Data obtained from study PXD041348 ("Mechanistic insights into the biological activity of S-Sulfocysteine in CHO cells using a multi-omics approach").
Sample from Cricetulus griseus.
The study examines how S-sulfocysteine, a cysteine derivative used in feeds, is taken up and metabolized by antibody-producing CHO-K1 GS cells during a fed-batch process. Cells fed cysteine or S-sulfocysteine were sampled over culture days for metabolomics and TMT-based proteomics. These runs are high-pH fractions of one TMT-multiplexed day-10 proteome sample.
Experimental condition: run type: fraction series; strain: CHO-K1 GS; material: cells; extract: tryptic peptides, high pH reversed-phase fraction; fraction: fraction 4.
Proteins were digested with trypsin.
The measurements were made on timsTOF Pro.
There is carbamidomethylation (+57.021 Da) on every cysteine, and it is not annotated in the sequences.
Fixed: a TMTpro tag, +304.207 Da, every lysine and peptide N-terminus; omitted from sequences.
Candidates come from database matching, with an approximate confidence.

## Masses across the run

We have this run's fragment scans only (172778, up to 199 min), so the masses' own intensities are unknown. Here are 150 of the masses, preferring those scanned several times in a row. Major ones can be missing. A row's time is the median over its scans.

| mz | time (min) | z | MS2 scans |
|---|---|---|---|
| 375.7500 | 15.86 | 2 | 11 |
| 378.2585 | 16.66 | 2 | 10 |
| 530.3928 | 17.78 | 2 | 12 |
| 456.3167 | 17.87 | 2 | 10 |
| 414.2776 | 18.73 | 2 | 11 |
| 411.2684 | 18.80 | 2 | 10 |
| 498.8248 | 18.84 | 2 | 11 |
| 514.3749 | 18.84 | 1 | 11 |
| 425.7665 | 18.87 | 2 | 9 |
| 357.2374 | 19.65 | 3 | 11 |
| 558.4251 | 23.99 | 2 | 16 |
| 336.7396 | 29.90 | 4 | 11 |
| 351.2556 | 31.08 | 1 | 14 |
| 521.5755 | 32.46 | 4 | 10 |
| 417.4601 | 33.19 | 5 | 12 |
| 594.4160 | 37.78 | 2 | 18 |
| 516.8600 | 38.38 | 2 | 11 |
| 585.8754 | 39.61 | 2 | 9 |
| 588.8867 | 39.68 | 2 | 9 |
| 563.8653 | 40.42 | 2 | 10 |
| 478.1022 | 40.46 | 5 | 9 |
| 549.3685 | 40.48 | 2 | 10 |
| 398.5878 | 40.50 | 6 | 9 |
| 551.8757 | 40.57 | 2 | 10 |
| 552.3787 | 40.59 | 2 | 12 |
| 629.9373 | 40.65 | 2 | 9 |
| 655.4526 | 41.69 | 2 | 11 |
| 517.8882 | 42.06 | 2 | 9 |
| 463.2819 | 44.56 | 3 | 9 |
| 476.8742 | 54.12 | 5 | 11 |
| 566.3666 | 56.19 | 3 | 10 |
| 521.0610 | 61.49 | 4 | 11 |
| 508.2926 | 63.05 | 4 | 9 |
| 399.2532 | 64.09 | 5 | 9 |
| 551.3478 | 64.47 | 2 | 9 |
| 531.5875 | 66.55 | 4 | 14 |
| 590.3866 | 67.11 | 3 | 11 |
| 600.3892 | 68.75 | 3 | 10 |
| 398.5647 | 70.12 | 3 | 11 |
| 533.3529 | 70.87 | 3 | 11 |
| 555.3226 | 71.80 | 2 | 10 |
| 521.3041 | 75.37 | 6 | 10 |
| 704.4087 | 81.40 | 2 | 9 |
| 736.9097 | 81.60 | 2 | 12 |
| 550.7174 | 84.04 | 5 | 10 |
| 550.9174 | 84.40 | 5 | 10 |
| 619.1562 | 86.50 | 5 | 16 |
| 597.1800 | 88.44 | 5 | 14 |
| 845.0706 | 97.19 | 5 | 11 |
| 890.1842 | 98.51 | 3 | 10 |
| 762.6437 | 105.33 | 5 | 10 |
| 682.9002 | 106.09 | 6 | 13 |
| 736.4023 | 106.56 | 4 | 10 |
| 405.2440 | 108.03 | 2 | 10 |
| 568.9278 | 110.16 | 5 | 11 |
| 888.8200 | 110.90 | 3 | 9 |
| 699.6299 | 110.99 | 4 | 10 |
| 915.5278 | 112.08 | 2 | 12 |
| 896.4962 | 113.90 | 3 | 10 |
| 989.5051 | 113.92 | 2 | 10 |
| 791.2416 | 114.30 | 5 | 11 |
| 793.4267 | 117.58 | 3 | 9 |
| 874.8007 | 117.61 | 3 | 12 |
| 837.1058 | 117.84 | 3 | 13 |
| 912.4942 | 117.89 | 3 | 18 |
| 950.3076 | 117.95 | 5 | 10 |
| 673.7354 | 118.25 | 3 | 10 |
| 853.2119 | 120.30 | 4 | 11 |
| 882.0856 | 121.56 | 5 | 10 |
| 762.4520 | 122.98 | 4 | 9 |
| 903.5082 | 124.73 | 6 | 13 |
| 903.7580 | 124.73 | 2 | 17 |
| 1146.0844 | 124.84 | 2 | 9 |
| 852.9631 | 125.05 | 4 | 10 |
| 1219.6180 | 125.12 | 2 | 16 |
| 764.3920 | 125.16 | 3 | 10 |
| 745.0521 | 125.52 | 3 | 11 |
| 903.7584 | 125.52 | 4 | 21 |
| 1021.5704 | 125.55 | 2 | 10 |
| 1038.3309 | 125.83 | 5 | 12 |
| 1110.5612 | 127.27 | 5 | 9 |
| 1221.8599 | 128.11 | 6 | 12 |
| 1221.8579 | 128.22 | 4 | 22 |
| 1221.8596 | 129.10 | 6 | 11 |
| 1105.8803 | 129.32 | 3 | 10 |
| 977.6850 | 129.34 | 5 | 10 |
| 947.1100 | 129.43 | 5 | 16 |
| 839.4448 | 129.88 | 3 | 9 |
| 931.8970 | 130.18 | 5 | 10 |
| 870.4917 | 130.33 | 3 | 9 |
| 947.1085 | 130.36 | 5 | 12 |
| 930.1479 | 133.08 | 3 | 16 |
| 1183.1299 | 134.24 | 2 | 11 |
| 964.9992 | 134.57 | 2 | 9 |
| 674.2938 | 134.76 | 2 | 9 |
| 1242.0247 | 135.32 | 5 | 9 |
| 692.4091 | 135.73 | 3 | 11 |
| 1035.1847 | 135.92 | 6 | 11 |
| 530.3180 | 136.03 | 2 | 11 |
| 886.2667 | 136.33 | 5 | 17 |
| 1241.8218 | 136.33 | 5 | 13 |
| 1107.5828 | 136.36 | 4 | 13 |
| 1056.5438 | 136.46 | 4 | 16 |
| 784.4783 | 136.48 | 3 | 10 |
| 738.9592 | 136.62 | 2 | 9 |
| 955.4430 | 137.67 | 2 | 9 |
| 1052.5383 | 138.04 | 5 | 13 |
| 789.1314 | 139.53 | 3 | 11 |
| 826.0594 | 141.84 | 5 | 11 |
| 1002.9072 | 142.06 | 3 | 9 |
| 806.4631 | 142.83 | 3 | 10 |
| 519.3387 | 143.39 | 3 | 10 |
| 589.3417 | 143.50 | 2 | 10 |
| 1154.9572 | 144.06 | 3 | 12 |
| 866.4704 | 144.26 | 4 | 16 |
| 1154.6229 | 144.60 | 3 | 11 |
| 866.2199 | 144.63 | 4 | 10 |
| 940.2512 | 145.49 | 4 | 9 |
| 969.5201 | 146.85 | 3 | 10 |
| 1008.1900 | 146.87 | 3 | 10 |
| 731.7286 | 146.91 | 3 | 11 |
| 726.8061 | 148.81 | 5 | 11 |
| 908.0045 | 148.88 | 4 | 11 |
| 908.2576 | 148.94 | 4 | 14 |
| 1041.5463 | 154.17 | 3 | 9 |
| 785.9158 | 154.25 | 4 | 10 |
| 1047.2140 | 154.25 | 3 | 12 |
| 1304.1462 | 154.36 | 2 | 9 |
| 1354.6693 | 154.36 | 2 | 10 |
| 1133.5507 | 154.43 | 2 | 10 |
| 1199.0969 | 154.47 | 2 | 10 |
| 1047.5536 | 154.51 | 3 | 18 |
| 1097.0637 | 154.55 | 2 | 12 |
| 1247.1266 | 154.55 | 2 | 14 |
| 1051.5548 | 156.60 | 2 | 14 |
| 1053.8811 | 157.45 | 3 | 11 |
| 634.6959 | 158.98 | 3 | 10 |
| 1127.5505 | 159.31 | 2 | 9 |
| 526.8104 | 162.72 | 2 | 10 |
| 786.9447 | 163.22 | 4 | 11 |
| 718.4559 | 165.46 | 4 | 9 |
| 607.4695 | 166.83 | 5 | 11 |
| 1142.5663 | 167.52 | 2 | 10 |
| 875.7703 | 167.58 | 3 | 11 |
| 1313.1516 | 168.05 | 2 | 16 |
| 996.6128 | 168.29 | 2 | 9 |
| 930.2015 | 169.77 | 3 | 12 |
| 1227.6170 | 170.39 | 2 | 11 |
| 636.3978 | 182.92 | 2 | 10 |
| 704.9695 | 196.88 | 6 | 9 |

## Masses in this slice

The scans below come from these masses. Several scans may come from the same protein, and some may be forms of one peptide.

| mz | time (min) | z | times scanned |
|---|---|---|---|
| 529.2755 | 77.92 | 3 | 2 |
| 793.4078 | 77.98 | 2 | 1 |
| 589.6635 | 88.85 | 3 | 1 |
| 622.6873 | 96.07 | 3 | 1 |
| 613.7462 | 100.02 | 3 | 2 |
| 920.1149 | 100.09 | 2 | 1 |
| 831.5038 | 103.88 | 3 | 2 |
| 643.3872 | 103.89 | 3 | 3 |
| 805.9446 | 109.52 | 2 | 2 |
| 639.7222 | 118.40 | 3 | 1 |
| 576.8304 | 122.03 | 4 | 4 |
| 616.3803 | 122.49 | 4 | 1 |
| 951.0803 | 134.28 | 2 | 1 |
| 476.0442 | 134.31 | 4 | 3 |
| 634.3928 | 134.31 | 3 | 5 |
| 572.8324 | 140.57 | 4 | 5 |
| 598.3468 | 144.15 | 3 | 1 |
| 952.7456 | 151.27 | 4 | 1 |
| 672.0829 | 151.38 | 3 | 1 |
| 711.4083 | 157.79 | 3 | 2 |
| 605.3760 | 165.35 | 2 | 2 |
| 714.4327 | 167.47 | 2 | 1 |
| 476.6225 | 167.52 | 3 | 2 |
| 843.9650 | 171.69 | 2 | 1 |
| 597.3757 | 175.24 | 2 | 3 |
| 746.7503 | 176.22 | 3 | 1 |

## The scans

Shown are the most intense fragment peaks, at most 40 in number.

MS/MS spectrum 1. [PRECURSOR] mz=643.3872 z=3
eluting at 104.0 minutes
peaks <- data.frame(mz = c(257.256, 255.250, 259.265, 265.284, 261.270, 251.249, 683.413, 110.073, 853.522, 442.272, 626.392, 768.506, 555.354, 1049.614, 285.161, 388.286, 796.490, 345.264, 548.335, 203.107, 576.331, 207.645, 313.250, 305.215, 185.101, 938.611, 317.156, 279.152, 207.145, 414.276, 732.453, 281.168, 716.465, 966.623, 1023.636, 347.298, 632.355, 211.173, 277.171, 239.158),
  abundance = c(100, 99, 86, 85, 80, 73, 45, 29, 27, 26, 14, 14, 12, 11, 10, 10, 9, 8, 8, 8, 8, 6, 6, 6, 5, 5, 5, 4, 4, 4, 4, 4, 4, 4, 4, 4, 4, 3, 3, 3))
Explained peaks: 548.335 = y2 | 732.453 = y4 | 442.272 = b1 | 555.354 = b2 | 626.392 = b3 | 683.413 = b4 | 796.490 = b5 | 853.522 = b6 | 414.276 = a1 | 768.506 = a5 | 110.073 = H immonium | 305.215 = cleaved tag
Potential peptides:
#1 HLAGLGLTEAID(-h2o)K: 85%
Protein: Serpin H1 (I79_021710, G3IDD4)

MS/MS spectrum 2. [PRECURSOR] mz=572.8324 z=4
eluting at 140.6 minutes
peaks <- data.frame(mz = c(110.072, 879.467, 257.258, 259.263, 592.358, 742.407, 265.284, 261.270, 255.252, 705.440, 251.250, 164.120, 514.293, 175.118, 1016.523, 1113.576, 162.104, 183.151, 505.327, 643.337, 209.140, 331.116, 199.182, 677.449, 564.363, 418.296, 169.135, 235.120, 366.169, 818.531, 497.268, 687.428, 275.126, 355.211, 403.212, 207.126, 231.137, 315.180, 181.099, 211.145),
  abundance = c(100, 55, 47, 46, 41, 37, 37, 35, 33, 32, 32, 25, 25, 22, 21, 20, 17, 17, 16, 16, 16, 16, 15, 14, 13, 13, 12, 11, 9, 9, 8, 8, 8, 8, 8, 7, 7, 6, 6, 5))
Explained peaks: 175.118 = y1 | 514.293 = y4 | 643.337 = y5 | 742.407 = y6 | 879.467 = y7 | 1016.523 = y8 | 1113.576 = y9 | 418.296 = b1 | 505.327 = b2 | 592.358 = b3 | 705.440 = b4 | 818.531 = b5 | 497.268 = y4-NH3 | 687.428 = b4-H2O | 564.363 = a3 | 677.449 = a4 | 211.145 = int(PL) | 235.120 = int(PH) | 275.126 = int(HH) | 110.072 = H immonium
Potential peptides:
#1 LSSLIILMPHHVEPLER: 99%
Protein: Serpin H1 (I79_021710, G3IDD4)

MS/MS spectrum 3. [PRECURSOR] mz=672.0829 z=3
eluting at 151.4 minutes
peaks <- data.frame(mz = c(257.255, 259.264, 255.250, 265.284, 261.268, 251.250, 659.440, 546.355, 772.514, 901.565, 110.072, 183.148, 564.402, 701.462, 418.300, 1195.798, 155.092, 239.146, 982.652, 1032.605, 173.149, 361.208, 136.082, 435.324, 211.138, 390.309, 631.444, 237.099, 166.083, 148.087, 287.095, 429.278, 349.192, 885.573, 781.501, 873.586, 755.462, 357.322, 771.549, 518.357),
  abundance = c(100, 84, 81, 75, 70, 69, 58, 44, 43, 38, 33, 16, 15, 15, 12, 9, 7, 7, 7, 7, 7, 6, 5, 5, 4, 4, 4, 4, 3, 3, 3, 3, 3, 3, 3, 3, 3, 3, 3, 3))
Explained peaks: 564.402 = y2 | 701.462 = y3 | 885.573 = y5 | 418.300 = b1 | 546.355 = b2 | 659.440 = b3 | 772.514 = b4 | 901.565 = b5 | 1032.605 = b6 | 518.357 = a2 | 631.444 = a3 | 110.072 = H immonium
Potential peptides:
#1 LQILEMPLAHKL: 99%
Protein: Serpin H1 (I79_021710, G3IDD4)

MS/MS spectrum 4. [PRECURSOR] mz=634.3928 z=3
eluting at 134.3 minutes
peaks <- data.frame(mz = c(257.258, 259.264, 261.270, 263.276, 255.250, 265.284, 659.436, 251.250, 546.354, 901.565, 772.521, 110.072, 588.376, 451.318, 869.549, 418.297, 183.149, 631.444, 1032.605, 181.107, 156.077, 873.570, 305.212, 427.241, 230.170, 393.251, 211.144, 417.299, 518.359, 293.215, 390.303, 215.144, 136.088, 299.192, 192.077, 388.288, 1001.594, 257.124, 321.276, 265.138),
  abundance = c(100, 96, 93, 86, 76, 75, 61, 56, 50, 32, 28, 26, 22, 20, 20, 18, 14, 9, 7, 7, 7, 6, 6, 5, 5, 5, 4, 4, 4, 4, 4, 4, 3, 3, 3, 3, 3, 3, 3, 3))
Compared with scan 3, the neutral mass is about 113.07 Da lighter. Shared peaks include scan 3's b1, b2, b3, b4, b5 and b6.
Explained peaks: 451.318 = y1 | 588.376 = y2 | 869.549 = y5 | 418.297 = b1 | 546.354 = b2 | 659.436 = b3 | 772.521 = b4 | 901.565 = b5 | 1032.605 = b6 | 390.303 = a1 | 518.359 = a2 | 631.444 = a3 | 873.570 = a5 | 110.072 = H immonium | 305.212 = cleaved tag
Potential peptides:
#1 LQILEMPLAHK: 99%
Protein: Serpin H1 (I79_021710, G3IDD4)

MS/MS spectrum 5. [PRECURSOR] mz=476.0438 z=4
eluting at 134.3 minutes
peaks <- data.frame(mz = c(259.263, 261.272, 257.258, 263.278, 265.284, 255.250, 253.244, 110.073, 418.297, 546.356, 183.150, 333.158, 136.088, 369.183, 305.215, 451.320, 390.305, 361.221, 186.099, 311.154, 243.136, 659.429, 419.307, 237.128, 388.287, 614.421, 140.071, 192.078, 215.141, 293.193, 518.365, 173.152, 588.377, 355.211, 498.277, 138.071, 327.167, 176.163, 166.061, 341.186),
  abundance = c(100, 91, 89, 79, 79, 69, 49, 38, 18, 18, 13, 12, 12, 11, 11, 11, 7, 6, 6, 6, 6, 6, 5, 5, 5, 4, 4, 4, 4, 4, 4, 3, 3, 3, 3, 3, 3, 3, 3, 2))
The same neutral mass as scan 4, at another charge and at about the same time. Recurring here: scan 4's b1, b2, y1 and y2.
Explained peaks: 451.320 = y1 | 588.377 = y2 | 418.297 = b1 | 546.356 = b2 | 390.305 = a1 | 518.365 = a2 | 110.073 = H immonium | 305.215 = cleaved tag
Potential peptides:
#1 LQILEMPLAHK: 65%
Protein: Serpin H1 (I79_021710, G3IDD4), if the peptide is right

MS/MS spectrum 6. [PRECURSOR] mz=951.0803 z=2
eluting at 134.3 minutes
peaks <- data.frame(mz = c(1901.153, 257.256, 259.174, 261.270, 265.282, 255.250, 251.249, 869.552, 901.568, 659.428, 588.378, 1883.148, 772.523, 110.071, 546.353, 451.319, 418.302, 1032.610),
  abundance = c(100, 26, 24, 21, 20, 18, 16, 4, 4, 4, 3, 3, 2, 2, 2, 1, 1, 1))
Same neutral mass as scan 4, in a different charge state and at about the same time. The peaks in common include that scan's b1, b2, b4, b5, b6, y1, y2 and y5.
Explained peaks: 451.319 = y1 | 588.378 = y2 | 869.552 = y5 | 418.302 = b1 | 546.353 = b2 | 772.523 = b4 | 901.568 = b5 | 1032.610 = b6 | 1901.153 = parent | 110.071 = H immonium
Potential peptides:
#1 LQILEMPLAHK: 90%
Protein: Serpin H1 (I79_021710, G3IDD4)

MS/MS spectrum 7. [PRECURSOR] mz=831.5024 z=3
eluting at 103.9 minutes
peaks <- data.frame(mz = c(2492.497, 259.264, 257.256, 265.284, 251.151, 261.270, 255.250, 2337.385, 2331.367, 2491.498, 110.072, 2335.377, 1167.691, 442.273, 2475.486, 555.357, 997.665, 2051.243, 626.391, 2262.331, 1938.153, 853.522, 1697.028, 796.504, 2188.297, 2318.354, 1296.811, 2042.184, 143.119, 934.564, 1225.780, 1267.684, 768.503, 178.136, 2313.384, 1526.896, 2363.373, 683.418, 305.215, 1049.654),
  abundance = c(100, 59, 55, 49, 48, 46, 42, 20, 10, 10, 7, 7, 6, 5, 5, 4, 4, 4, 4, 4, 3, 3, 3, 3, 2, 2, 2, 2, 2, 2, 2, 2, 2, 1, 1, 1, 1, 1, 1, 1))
Relative to scan 1, this peptide measures about 564.35 Da heavier. Recurring here: that scan's b1, b2, b3, b4, b5 and b6. Moved by the same mass: scan 1's y4 to 1296.811 (y6 here).
Explained peaks: 997.665 = y3 | 1225.780 = y5 | 1296.811 = y6 | 1526.896 = y8 | 1697.028 = y10 | 1938.153 = y13 | 2051.243 = y14 | 442.273 = b1 | 555.357 = b2 | 626.391 = b3 | 683.418 = b4 | 796.504 = b5 | 853.522 = b6 | 2042.184 = b14 | 1049.654 = b8-H2O | 768.503 = a5 | 2492.497 = parent | 110.072 = H immonium | 305.215 = cleaved tag
Potential peptides:
#1 HLAGLGLTEAIDKNK: 90%
Protein: Serpin H1 (I79_021710, G3IDD4)

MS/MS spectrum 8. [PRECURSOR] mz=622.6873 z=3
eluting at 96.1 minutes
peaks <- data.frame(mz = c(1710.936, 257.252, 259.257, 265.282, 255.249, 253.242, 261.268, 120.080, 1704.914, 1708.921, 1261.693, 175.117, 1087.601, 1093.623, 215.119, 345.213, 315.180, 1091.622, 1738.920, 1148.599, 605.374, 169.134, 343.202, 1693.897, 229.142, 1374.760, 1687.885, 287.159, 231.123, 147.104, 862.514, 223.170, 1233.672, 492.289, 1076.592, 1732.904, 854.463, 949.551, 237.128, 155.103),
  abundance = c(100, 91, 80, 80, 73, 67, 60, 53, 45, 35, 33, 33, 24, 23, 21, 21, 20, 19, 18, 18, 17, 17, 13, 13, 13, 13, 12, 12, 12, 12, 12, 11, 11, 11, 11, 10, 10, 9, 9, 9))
Explained peaks: 175.117 = y1 | 492.289 = y4 | 605.374 = y5 | 862.514 = y8 | 949.551 = y9 | 1148.599 = b8 | 1261.693 = b9 | 1374.760 = b10 | 120.080 = F immonium
Potential peptides:
#1 VRDNQSGSLLFIGR: 80%
Protein: Serpin H1 (I79_021710, G3IDD4), if the peptide is right

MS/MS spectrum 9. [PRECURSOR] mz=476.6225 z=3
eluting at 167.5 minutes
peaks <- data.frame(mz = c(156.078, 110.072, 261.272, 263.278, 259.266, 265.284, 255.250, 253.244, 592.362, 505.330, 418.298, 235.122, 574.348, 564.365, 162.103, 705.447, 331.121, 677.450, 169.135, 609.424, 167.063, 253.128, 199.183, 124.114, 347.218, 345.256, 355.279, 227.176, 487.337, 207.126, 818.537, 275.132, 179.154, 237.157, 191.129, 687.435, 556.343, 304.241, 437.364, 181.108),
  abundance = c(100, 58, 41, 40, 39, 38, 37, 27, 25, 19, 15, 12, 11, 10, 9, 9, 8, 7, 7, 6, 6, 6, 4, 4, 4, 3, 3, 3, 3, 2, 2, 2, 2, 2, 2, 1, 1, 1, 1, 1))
Relative to scan 2, this peptide measures about 860.45 Da lighter. Recurring here: that scan's b1, b2, b3, b4 and b5. Shifted by that mass: scan 2's y9 to 253.128 (y2 here).
Explained peaks: 156.078 = y1 | 253.128 = y2 | 418.298 = b1 | 505.330 = b2 | 592.362 = b3 | 705.447 = b4 | 818.537 = b5 | 574.348 = b3-H2O | 687.435 = b4-H2O | 564.365 = a3 | 677.450 = a4 | 227.176 = int(LI) | 110.072 = H immonium
Potential peptides:
#1 LSSLIILMPH: 99%
Protein: Serpin H1 (I79_021710, G3IDD4)

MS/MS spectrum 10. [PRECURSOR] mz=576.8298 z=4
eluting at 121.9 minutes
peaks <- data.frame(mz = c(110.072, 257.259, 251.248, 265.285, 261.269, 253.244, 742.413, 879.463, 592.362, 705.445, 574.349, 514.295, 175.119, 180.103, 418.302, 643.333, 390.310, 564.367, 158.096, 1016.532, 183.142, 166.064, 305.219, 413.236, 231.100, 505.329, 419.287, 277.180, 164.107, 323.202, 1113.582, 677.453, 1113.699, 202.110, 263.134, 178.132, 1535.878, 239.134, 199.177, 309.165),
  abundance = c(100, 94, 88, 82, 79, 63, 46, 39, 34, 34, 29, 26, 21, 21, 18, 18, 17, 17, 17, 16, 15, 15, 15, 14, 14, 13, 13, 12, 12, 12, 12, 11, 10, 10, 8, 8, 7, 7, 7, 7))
Against scan 2, this peptide measures about 15.99 Da heavier. Recurring here: scan 2's b4, y1, y4, y5, y6, y7, y8 and y9.
Explained peaks: 175.119 = y1 | 514.295 = y4 | 643.333 = y5 | 742.413 = y6 | 879.463 = y7 | 1016.532 = y8 | 1113.582 = y9 | 418.302 = b1 | 505.329 = b2 | 592.362 = b3 | 705.445 = b4 | 1535.878 = y13-CH4SO | 574.349 = b3-H2O | 390.310 = a1 | 564.367 = a3 | 677.453 = a4 | 110.072 = H immonium
Potential peptides:
#1 LSSLIILM(ox)PHHVEPLER: 99%
Protein: Serpin H1 (I79_021710, G3IDD4)

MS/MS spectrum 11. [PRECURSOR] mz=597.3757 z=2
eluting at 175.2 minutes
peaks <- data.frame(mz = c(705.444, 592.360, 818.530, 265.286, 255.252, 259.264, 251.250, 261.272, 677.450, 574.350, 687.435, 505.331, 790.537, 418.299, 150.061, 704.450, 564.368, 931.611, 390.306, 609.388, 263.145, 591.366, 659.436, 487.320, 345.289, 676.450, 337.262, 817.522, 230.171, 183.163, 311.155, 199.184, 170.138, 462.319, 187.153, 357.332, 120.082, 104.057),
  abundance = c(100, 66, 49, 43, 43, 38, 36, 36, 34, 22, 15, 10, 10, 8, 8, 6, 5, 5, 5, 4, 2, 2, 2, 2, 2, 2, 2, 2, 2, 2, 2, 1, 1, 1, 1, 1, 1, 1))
Against scan 9, the neutral mass is about 234.11 Da lighter. Recurring here: scan 9's b1, b2, b3, b4 and b5.
Explained peaks: 150.061 = y1 | 263.145 = y2 | 418.299 = b1 | 505.331 = b2 | 592.360 = b3 | 705.444 = b4 | 818.530 = b5 | 931.611 = b6 | 487.320 = b2-H2O | 574.350 = b3-H2O | 687.435 = b4-H2O | 390.306 = a1 | 564.368 = a3 | 677.450 = a4 | 790.537 = a5
Potential peptides:
#1 LSSLIILM: 99%
Protein: Serpin H1 (I79_021710, G3IDD4)

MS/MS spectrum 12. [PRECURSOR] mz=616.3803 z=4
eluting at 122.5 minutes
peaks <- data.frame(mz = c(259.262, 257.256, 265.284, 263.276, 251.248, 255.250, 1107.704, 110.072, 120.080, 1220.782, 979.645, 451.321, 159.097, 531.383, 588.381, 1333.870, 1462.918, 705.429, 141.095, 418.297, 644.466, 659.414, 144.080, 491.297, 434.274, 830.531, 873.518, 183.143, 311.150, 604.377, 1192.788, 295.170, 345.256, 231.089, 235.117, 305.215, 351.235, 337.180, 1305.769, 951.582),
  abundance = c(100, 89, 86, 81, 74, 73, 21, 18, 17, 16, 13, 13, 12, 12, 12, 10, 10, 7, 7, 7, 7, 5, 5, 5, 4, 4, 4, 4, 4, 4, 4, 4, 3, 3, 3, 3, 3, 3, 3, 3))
Compared with scan 4, this peptide measures about 561.34 Da heavier. Shared peaks include scan 4's y1 and y2. Shifted by that mass: that scan's b1 to 979.645 (b3 here), b2 to 1107.704 (b4 here), b3 to 1220.782 (b5 here), b4 to 1333.870 (b6 here), b5 to 1462.918 (b7 here).
Explained peaks: 451.321 = y1 | 588.381 = y2 | 659.414 = y3 | 979.645 = b3 | 1107.704 = b4 | 1220.782 = b5 | 1333.870 = b6 | 1462.918 = b7 | 1192.788 = a5 | 110.072 = H immonium | 305.215 = cleaved tag
Potential peptides:
#1 EKLQILEMPLAHK: 99%
Protein: Serpin H1 (I79_021710, G3IDD4)

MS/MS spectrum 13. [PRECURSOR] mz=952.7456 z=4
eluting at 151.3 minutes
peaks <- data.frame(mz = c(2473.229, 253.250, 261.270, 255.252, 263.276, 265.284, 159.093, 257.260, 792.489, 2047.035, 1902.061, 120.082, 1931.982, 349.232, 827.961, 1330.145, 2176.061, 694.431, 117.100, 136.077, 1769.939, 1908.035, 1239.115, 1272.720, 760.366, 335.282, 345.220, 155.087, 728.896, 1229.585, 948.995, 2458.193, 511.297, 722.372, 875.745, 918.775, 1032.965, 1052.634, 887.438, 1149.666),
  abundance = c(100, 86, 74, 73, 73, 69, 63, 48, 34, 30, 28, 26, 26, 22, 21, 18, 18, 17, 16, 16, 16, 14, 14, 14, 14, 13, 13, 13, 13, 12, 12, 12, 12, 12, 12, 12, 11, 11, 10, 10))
Explained peaks: 1931.982 = y17 | 2047.035 = y18 | 2473.229 = y22 | 1330.145 = y23++ | 792.489 = b4 | 1149.666 = b7 | 120.082 = F immonium | 136.077 = Y immonium | 159.093 = W immonium
Potential peptides:
#1 QLFVQTQWPSNQDYDSIMAQTGLPRPEVVR: 60%
Protein: Zinc fingers and homeoboxes protein 3 (Zhx3, A0A9J7KAW8), if the peptide is right

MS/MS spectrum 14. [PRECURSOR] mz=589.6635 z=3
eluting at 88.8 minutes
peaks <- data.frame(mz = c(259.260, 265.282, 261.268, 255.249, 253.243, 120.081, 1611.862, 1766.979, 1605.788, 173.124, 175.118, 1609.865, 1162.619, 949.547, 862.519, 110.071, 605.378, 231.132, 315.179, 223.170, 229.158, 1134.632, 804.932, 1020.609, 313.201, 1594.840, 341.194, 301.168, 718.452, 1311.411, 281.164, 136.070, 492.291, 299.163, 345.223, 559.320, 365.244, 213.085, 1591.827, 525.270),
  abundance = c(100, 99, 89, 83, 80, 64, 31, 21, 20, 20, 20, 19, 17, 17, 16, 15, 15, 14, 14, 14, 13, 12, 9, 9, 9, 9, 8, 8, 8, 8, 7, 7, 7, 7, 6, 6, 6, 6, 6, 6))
Explained peaks: 175.118 = y1 | 345.223 = y3 | 492.291 = y4 | 605.378 = y5 | 718.452 = y6 | 862.519 = y8 | 949.547 = y9 | 525.270 = b7++ | 1162.619 = b8 | 559.320 = b2-NH3 | 1766.979 = parent | 120.081 = F immonium
Potential peptides:
#1 RDNQSGSLLFIGR: 99%
Protein: Serpin H1 (I79_021710, G3IDD4)

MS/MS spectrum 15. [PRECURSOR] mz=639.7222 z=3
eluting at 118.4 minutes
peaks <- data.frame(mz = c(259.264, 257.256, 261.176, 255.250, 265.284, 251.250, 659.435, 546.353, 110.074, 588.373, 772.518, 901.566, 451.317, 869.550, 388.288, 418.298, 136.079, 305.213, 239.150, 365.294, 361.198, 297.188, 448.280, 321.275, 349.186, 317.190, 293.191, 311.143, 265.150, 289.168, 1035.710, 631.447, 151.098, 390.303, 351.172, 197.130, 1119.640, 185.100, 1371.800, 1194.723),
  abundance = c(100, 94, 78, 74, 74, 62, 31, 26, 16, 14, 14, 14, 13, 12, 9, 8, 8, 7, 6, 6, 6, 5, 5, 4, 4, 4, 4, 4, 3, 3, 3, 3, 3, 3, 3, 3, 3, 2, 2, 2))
Against scan 4, this peptide measures about 15.99 Da heavier. The peaks in common include scan 4's b1, b2, b3, b4, b5, y1, y2 and y5.
Explained peaks: 451.317 = y1 | 588.373 = y2 | 869.550 = y5 | 1371.800 = y9 | 418.298 = b1 | 546.353 = b2 | 659.435 = b3 | 772.518 = b4 | 901.566 = b5 | 390.303 = a1 | 631.447 = a3 | 110.074 = H immonium | 305.213 = cleaved tag
Potential peptides:
#1 LQILEM(ox)PLAHK: 99%
Protein: Serpin H1 (I79_021710, G3IDD4)

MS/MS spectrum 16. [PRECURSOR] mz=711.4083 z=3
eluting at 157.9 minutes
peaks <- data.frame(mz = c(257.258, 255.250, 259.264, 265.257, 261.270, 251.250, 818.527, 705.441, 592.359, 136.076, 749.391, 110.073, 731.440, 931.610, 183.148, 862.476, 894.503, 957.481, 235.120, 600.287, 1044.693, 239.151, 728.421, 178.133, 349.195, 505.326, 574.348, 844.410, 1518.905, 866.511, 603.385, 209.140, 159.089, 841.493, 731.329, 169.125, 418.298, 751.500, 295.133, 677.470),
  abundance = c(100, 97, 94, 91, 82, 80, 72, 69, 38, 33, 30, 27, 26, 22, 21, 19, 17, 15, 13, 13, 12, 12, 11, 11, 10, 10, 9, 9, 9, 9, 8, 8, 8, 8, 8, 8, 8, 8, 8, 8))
Against scan 2, this peptide measures about 156.10 Da lighter. Recurring here: scan 2's b1, b2, b3, b4 and b5. Moved by the same mass: that scan's y9 to 957.481 (y8 here).
Explained peaks: 957.481 = y8 | 418.298 = b1 | 505.326 = b2 | 592.359 = b3 | 705.441 = b4 | 818.527 = b5 | 931.610 = b6 | 1044.693 = b7 | 574.348 = b3-H2O | 600.287 = int(PHHVE) | 110.073 = H immonium
Potential peptides:
#1 LSSLIILMPHHVEPLE: 99%
Protein: Serpin H1 (I79_021710, G3IDD4)

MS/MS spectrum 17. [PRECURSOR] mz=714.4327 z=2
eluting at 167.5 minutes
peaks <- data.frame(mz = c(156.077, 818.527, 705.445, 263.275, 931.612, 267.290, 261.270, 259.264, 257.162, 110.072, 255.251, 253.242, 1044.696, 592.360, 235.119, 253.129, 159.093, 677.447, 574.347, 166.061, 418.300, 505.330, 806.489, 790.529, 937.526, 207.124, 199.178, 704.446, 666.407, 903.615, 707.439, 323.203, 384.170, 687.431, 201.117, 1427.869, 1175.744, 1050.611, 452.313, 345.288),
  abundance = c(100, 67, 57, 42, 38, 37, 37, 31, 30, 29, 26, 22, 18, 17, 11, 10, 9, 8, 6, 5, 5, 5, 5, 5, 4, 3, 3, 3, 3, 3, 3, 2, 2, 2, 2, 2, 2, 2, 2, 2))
Same neutral mass as scan 9, at another charge and at about the same time. Shared peaks include scan 9's b1, b2, b3, b4, b5, y1 and y2.
Explained peaks: 156.077 = y1 | 253.129 = y2 | 384.170 = y3 | 418.300 = b1 | 505.330 = b2 | 592.360 = b3 | 705.445 = b4 | 818.527 = b5 | 931.612 = b6 | 1044.696 = b7 | 1175.744 = b8 | 235.119 = y2-H2O | 574.347 = b3-H2O | 687.431 = b4-H2O | 677.447 = a4 | 790.529 = a5 | 903.615 = a6 | 110.072 = H immonium
Potential peptides:
#1 LSSLIILMPH: 99%
Protein: Serpin H1 (I79_021710, G3IDD4)

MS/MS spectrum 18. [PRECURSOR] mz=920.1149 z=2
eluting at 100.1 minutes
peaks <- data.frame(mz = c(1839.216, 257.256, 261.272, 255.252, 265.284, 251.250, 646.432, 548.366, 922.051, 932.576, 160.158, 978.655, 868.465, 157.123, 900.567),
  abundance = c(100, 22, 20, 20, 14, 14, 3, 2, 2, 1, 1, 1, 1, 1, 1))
Explained peaks: 548.366 = y2 | 978.655 = b4 | 646.432 = b7++ | 1839.216 = parent
Potential peptides:
#1 KAVAISLPK: 90%
Protein: Serpin H1 (I79_021710, G3IDD4)

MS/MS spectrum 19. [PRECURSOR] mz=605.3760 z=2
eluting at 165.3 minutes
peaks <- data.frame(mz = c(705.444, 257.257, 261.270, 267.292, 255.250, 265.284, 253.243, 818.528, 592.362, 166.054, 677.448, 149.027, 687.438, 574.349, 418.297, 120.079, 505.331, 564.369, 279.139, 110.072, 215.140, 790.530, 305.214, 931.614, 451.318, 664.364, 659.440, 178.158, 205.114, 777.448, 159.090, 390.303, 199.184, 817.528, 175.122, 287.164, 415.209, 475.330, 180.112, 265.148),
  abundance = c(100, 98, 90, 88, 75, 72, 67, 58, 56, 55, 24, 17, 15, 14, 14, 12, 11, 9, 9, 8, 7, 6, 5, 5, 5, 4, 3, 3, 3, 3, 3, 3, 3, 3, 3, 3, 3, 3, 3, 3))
Compared with scan 11, this peptide measures about 16.00 Da heavier. Recurring here: scan 11's b1, b2, b3, b4, b5 and b6. Moved by the same mass: that scan's y2 to 279.139.
Explained peaks: 166.054 = y1 | 279.139 = y2 | 418.297 = b1 | 505.331 = b2 | 592.362 = b3 | 705.444 = b4 | 818.528 = b5 | 931.614 = b6 | 215.140 = y2-CH4SO | 574.349 = b3-H2O | 687.438 = b4-H2O | 390.303 = a1 | 564.369 = a3 | 677.448 = a4 | 790.530 = a5 | 305.214 = cleaved tag
Potential peptides:
#1 LSSLIILM(ox): 99%
Protein: Serpin H1 (I79_021710, G3IDD4)

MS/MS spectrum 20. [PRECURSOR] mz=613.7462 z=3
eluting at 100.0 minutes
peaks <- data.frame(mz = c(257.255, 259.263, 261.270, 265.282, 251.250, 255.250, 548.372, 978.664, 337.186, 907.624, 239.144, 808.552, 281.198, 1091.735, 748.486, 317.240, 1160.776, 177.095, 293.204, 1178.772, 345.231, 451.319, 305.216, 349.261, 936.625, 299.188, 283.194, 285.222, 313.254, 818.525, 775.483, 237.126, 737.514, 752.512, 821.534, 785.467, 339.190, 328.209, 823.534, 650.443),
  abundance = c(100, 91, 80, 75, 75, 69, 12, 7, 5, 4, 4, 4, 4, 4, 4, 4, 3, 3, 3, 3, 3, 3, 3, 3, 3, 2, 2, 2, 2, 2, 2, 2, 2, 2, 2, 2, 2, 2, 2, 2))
Explained peaks: 451.319 = y1 | 548.372 = y2 | 748.486 = y4 | 737.514 = b1 | 808.552 = b2 | 907.624 = b3 | 978.664 = b4 | 1091.735 = b5 | 1178.772 = b6 | 305.216 = cleaved tag
Potential peptides:
#1 KAVAISLPK: 90%
Protein: Serpin H1 (I79_021710, G3IDD4)

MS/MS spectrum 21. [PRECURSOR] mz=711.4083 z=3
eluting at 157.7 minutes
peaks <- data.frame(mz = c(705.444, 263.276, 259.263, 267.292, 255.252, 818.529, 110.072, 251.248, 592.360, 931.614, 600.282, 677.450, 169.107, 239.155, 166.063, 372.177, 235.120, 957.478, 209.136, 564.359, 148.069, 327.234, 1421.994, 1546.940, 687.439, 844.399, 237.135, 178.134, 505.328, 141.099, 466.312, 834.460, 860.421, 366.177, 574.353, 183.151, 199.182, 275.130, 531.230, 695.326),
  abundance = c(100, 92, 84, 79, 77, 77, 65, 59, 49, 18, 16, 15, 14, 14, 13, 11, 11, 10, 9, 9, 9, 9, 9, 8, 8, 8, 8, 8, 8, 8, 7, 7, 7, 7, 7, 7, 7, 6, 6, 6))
Same precursor as scan 16 and at about the same time. Recurring here: that scan's b2, b3, b4, b5, b6 and y8.
Explained peaks: 860.421 = y7 | 957.478 = y8 | 505.328 = b2 | 592.360 = b3 | 705.444 = b4 | 818.529 = b5 | 931.614 = b6 | 574.353 = b3-H2O | 687.439 = b4-H2O | 564.359 = a3 | 677.450 = a4 | 366.177 = int(HVE) | 372.177 = int(PHH) | 110.072 = H immonium
Potential peptides:
#1 LSSLIILMPHHVEPLE: 99%
Protein: Serpin H1 (I79_021710, G3IDD4)

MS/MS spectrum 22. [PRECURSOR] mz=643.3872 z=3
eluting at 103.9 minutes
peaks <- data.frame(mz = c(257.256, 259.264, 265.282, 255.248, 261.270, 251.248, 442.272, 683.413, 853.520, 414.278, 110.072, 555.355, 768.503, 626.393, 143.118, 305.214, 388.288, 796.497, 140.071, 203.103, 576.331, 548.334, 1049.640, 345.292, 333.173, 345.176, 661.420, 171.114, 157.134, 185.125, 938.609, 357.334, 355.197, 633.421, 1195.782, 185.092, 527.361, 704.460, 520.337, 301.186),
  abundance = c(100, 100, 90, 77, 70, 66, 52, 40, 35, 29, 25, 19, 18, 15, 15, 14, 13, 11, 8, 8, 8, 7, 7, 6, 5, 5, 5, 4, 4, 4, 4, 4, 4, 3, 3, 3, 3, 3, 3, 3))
Same precursor as scan 1 and at about the same time. Recurring here: scan 1's b1, b2, b3, b4, b5, b6 and y2.
Explained peaks: 548.334 = y2 | 661.420 = y3 | 442.272 = b1 | 555.355 = b2 | 626.393 = b3 | 683.413 = b4 | 796.497 = b5 | 853.520 = b6 | 1049.640 = b8-H2O | 414.278 = a1 | 527.361 = a2 | 768.503 = a5 | 110.072 = H immonium | 305.214 = cleaved tag
Potential peptides:
#1 HLAGLGLTEAID(-h2o)K: 85%
Protein: Serpin H1 (I79_021710, G3IDD4)

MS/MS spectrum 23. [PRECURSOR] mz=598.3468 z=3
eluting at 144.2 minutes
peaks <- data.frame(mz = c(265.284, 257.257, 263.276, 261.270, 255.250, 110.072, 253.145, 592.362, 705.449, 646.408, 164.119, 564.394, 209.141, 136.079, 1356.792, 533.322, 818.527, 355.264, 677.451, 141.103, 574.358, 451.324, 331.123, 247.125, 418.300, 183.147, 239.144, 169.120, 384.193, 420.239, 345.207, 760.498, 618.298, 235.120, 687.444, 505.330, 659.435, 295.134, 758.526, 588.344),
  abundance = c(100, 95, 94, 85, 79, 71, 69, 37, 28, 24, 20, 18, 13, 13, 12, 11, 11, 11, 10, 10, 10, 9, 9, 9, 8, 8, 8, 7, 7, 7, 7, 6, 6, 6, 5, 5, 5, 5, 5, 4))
Against scan 16, the neutral mass is about 339.18 Da lighter. Shared peaks include that scan's b1, b2, b3, b4 and b5. Shifted by that mass: that scan's y8 to 618.298 (y5 here).
Explained peaks: 247.125 = y2 | 384.193 = y3 | 618.298 = y5 | 418.300 = b1 | 505.330 = b2 | 592.362 = b3 | 705.449 = b4 | 818.527 = b5 | 574.358 = b3-H2O | 687.444 = b4-H2O | 677.451 = a4 | 110.072 = H immonium
Potential peptides:
#1 LSSLIILMPHHVE: 99%
Protein: Serpin H1 (I79_021710, G3IDD4)

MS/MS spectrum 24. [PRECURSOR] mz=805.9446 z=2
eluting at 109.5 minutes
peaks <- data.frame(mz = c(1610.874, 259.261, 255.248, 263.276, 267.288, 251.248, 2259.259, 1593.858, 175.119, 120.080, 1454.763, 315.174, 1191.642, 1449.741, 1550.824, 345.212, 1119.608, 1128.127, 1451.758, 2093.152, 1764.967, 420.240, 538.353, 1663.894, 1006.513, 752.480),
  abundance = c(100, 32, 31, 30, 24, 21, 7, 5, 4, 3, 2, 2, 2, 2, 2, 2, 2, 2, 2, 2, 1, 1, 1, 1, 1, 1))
Explained peaks: 175.119 = y1 | 1191.642 = y11 | 420.240 = b1 | 1006.513 = b7 | 1119.608 = b8 | 1610.874 = parent | 120.080 = F immonium
Potential peptides:
#1 DNQSGSLLFIGR: 90%
Protein: Serpin H1 (I79_021710, G3IDD4)

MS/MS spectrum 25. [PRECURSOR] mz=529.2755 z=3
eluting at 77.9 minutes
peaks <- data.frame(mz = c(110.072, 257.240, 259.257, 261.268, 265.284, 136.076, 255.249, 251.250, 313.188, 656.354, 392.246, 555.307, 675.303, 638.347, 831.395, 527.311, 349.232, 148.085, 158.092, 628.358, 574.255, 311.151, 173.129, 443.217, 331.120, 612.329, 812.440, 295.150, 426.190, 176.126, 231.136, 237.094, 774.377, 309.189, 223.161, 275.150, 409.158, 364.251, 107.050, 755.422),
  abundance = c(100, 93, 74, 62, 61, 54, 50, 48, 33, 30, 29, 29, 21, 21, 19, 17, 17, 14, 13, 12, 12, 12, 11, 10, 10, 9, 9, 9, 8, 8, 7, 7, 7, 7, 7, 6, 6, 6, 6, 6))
Explained peaks: 443.217 = y3 | 574.255 = y4 | 675.303 = y5 | 774.377 = y6 | 831.395 = y7 | 392.246 = b1 | 555.307 = b2 | 656.354 = b3 | 755.422 = b4 | 812.440 = b5 | 158.092 = y1-NH3 | 295.150 = y2-NH3 | 426.190 = y3-NH3 | 638.347 = b3-H2O | 364.251 = a1 | 527.311 = a2 | 628.358 = a3 | 110.072 = H immonium | 136.076 = Y immonium
Potential peptides:
#1 SYTVGVTMMHR: 99%
Protein: Serpin H1 (I79_021710, G3IDD4)

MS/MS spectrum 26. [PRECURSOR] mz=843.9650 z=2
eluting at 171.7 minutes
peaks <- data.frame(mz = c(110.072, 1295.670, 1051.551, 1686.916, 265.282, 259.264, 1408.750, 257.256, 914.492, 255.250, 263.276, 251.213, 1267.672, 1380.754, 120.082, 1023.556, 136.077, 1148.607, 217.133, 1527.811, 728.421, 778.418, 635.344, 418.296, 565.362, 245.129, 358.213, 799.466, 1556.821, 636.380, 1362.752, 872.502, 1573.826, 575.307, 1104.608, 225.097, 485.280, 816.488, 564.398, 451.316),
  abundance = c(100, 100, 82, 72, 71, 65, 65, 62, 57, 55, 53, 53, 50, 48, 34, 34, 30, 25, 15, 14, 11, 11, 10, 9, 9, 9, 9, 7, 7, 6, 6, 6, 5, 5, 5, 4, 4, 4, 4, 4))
Explained peaks: 636.380 = y5 | 418.296 = b1 | 565.362 = b2 | 728.421 = b3 | 799.466 = b4 | 914.492 = b5 | 1051.551 = b6 | 1148.607 = b7 | 1295.670 = b8 | 1408.750 = b9 | 778.418 = b10++ | 1023.556 = a6 | 1267.672 = a8 | 1380.754 = a9 | 1686.916 = parent | 217.133 = int(PF-CO) | 245.129 = int(PF) | 358.213 = int(PFI) | 110.072 = H immonium | 120.082 = F immonium | 136.077 = Y immonium
Potential peptides:
#1 LFYADHPFIFL: 99%
Protein: Serpin H1 (I79_021710, G3IDD4)

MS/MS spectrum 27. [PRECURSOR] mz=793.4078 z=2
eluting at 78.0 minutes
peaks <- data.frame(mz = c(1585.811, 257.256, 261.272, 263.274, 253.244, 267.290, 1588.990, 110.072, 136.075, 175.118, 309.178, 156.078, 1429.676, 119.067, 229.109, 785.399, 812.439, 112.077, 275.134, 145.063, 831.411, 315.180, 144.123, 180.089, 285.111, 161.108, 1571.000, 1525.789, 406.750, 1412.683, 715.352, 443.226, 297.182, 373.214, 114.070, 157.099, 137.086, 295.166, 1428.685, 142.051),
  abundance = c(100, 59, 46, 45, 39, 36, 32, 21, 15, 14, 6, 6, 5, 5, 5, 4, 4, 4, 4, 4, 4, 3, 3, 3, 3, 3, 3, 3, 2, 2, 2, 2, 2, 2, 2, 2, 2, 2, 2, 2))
The same neutral mass as scan 25, in a different charge state and at about the same time. Recurring here: scan 25's b5, y3 and y7.
Explained peaks: 175.118 = y1 | 443.226 = y3 | 831.411 = y7 | 812.439 = b5 | 1585.811 = parent | 110.072 = H immonium | 136.075 = Y immonium
Potential peptides:
#1 SYTVGVTMMHR: 90%
Protein: Serpin H1 (I79_021710, G3IDD4)

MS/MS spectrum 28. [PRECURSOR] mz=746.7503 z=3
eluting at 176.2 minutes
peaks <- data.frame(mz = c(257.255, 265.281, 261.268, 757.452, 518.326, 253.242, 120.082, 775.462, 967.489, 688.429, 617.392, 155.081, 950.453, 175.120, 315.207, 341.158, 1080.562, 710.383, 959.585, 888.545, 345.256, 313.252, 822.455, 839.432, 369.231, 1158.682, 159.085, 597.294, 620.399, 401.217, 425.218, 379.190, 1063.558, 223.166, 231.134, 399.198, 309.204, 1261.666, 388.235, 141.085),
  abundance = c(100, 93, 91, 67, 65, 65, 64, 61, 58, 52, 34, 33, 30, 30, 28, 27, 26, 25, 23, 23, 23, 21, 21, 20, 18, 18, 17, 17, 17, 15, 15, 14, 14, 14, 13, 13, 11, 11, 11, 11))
Explained peaks: 175.120 = y1 | 597.294 = y5 | 710.383 = y6 | 839.432 = y7 | 967.489 = y8 | 1080.562 = y9 | 518.326 = b2 | 617.392 = b3 | 688.429 = b4 | 775.462 = b5 | 888.545 = b6 | 959.585 = b7 | 1158.682 = b9 | 950.453 = y8-NH3 | 1063.558 = y9-NH3 | 1261.666 = y11-H2O | 757.452 = b5-H2O | 120.082 = F immonium
Potential peptides:
#1 NVVASLAQALQELSTSFR: 99%
Protein: Syntaxin-16 (Stx16, G3GWU0)

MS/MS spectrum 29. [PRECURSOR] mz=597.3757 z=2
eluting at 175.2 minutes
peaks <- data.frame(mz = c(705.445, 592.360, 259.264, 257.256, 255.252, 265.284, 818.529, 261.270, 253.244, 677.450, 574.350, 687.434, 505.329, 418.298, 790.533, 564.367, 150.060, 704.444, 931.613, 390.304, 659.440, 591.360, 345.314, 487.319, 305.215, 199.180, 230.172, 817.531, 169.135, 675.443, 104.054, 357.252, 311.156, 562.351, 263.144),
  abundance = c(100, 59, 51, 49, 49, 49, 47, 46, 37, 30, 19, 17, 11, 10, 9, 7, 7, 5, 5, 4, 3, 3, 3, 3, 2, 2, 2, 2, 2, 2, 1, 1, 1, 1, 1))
Same precursor as scan 11 and at about the same time. Shared peaks include that scan's b1, b2, b3, b4, b5, b6, y1 and y2.
Explained peaks: 150.060 = y1 | 263.144 = y2 | 418.298 = b1 | 505.329 = b2 | 592.360 = b3 | 705.445 = b4 | 818.529 = b5 | 931.613 = b6 | 487.319 = b2-H2O | 574.350 = b3-H2O | 687.434 = b4-H2O | 390.304 = a1 | 564.367 = a3 | 677.450 = a4 | 790.533 = a5 | 104.054 = M immonium | 305.215 = cleaved tag
Potential peptides:
#1 LSSLIILM: 99%
Protein: Serpin H1 (I79_021710, G3IDD4)

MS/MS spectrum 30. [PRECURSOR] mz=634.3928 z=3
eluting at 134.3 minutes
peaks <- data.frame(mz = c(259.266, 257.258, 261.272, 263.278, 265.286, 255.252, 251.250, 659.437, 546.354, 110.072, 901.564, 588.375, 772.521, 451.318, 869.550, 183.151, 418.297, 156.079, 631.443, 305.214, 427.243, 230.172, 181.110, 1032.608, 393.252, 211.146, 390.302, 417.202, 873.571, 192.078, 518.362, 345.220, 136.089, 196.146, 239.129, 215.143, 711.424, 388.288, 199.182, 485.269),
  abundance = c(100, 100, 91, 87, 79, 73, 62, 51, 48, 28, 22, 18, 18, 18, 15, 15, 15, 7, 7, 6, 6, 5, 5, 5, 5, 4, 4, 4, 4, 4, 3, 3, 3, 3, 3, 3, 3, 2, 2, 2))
Same precursor as scan 4 and at about the same time. The peaks in common include that scan's b2, b3, b4, b5, b6, y1, y2 and y5.
Explained peaks: 451.318 = y1 | 588.375 = y2 | 869.550 = y5 | 418.297 = b1 | 546.354 = b2 | 659.437 = b3 | 772.521 = b4 | 901.564 = b5 | 1032.608 = b6 | 390.302 = a1 | 518.362 = a2 | 631.443 = a3 | 873.571 = a5 | 110.072 = H immonium | 305.214 = cleaved tag
Potential peptides:
#1 LQILEMPLAHK: 99%
Protein: Serpin H1 (I79_021710, G3IDD4)

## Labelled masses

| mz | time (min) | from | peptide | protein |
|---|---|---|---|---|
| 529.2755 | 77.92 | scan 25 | SYTVGVTMMHR | Serpin H1 (G3IDD4) |
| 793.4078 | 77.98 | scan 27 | SYTVGVTMMHR | Serpin H1 (G3IDD4) |
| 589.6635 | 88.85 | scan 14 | RDNQSGSLLFIGR | Serpin H1 (G3IDD4) |
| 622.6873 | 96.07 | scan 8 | VRDNQSGSLLFIGR (uncertain) | Serpin H1 (G3IDD4), if the peptide is right |
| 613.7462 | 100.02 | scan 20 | KAVAISLPK | Serpin H1 (G3IDD4) |
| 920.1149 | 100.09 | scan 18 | KAVAISLPK | Serpin H1 (G3IDD4) |
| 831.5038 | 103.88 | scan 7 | HLAGLGLTEAIDKNK | Serpin H1 (G3IDD4) |
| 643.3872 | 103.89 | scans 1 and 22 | HLAGLGLTEAID(-h2o)K | Serpin H1 (G3IDD4) |
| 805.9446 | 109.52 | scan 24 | DNQSGSLLFIGR | Serpin H1 (G3IDD4) |
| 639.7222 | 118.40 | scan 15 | LQILEM(ox)PLAHK | Serpin H1 (G3IDD4) |
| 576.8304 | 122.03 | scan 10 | LSSLIILM(ox)PHHVEPLER | Serpin H1 (G3IDD4) |
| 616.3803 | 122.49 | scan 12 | EKLQILEMPLAHK | Serpin H1 (G3IDD4) |
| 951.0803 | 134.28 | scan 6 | LQILEMPLAHK | Serpin H1 (G3IDD4) |
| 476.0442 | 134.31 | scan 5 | LQILEMPLAHK (uncertain) | Serpin H1 (G3IDD4), if the peptide is right |
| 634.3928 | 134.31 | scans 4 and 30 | LQILEMPLAHK | Serpin H1 (G3IDD4) |
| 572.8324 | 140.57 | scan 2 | LSSLIILMPHHVEPLER | Serpin H1 (G3IDD4) |
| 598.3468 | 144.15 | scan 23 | LSSLIILMPHHVE | Serpin H1 (G3IDD4) |
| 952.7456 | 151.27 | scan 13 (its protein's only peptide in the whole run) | QLFVQTQWPSNQDYDSIMAQTGLPRPEVVR (uncertain) | Zhx3, if the peptide is right (rests on one peptide) |
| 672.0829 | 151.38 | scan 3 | LQILEMPLAHKL | Serpin H1 (G3IDD4) |
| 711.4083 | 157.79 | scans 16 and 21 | LSSLIILMPHHVEPLE | Serpin H1 (G3IDD4) |
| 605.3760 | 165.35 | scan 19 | LSSLIILM(ox) | Serpin H1 (G3IDD4) |
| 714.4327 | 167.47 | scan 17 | LSSLIILMPH | Serpin H1 (G3IDD4) |
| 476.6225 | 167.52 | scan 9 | LSSLIILMPH | Serpin H1 (G3IDD4) |
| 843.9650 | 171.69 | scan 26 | LFYADHPFIFL | Serpin H1 (G3IDD4) |
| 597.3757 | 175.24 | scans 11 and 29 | LSSLIILM | Serpin H1 (G3IDD4) |
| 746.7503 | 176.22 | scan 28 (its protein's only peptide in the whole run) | NVVASLAQALQELSTSFR | Stx16 (rests on one peptide) |

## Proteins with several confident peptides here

- Scans 1, 2, 3, 4, 6, 7, 9, 10, 11, 12, 14, 15, 16, 17, 18, 19, 20, 21, 22, 23, 24, 25, 26, 27, 29 and 30: 15 peptides of Serpin H1 (I79_021710, G3IDD4). These scans cover residues 228-238, 250-279, 299-307, 319-333, 380-390 and 392-404 of its 417 residues. Scans 5 and 8 may belong here too.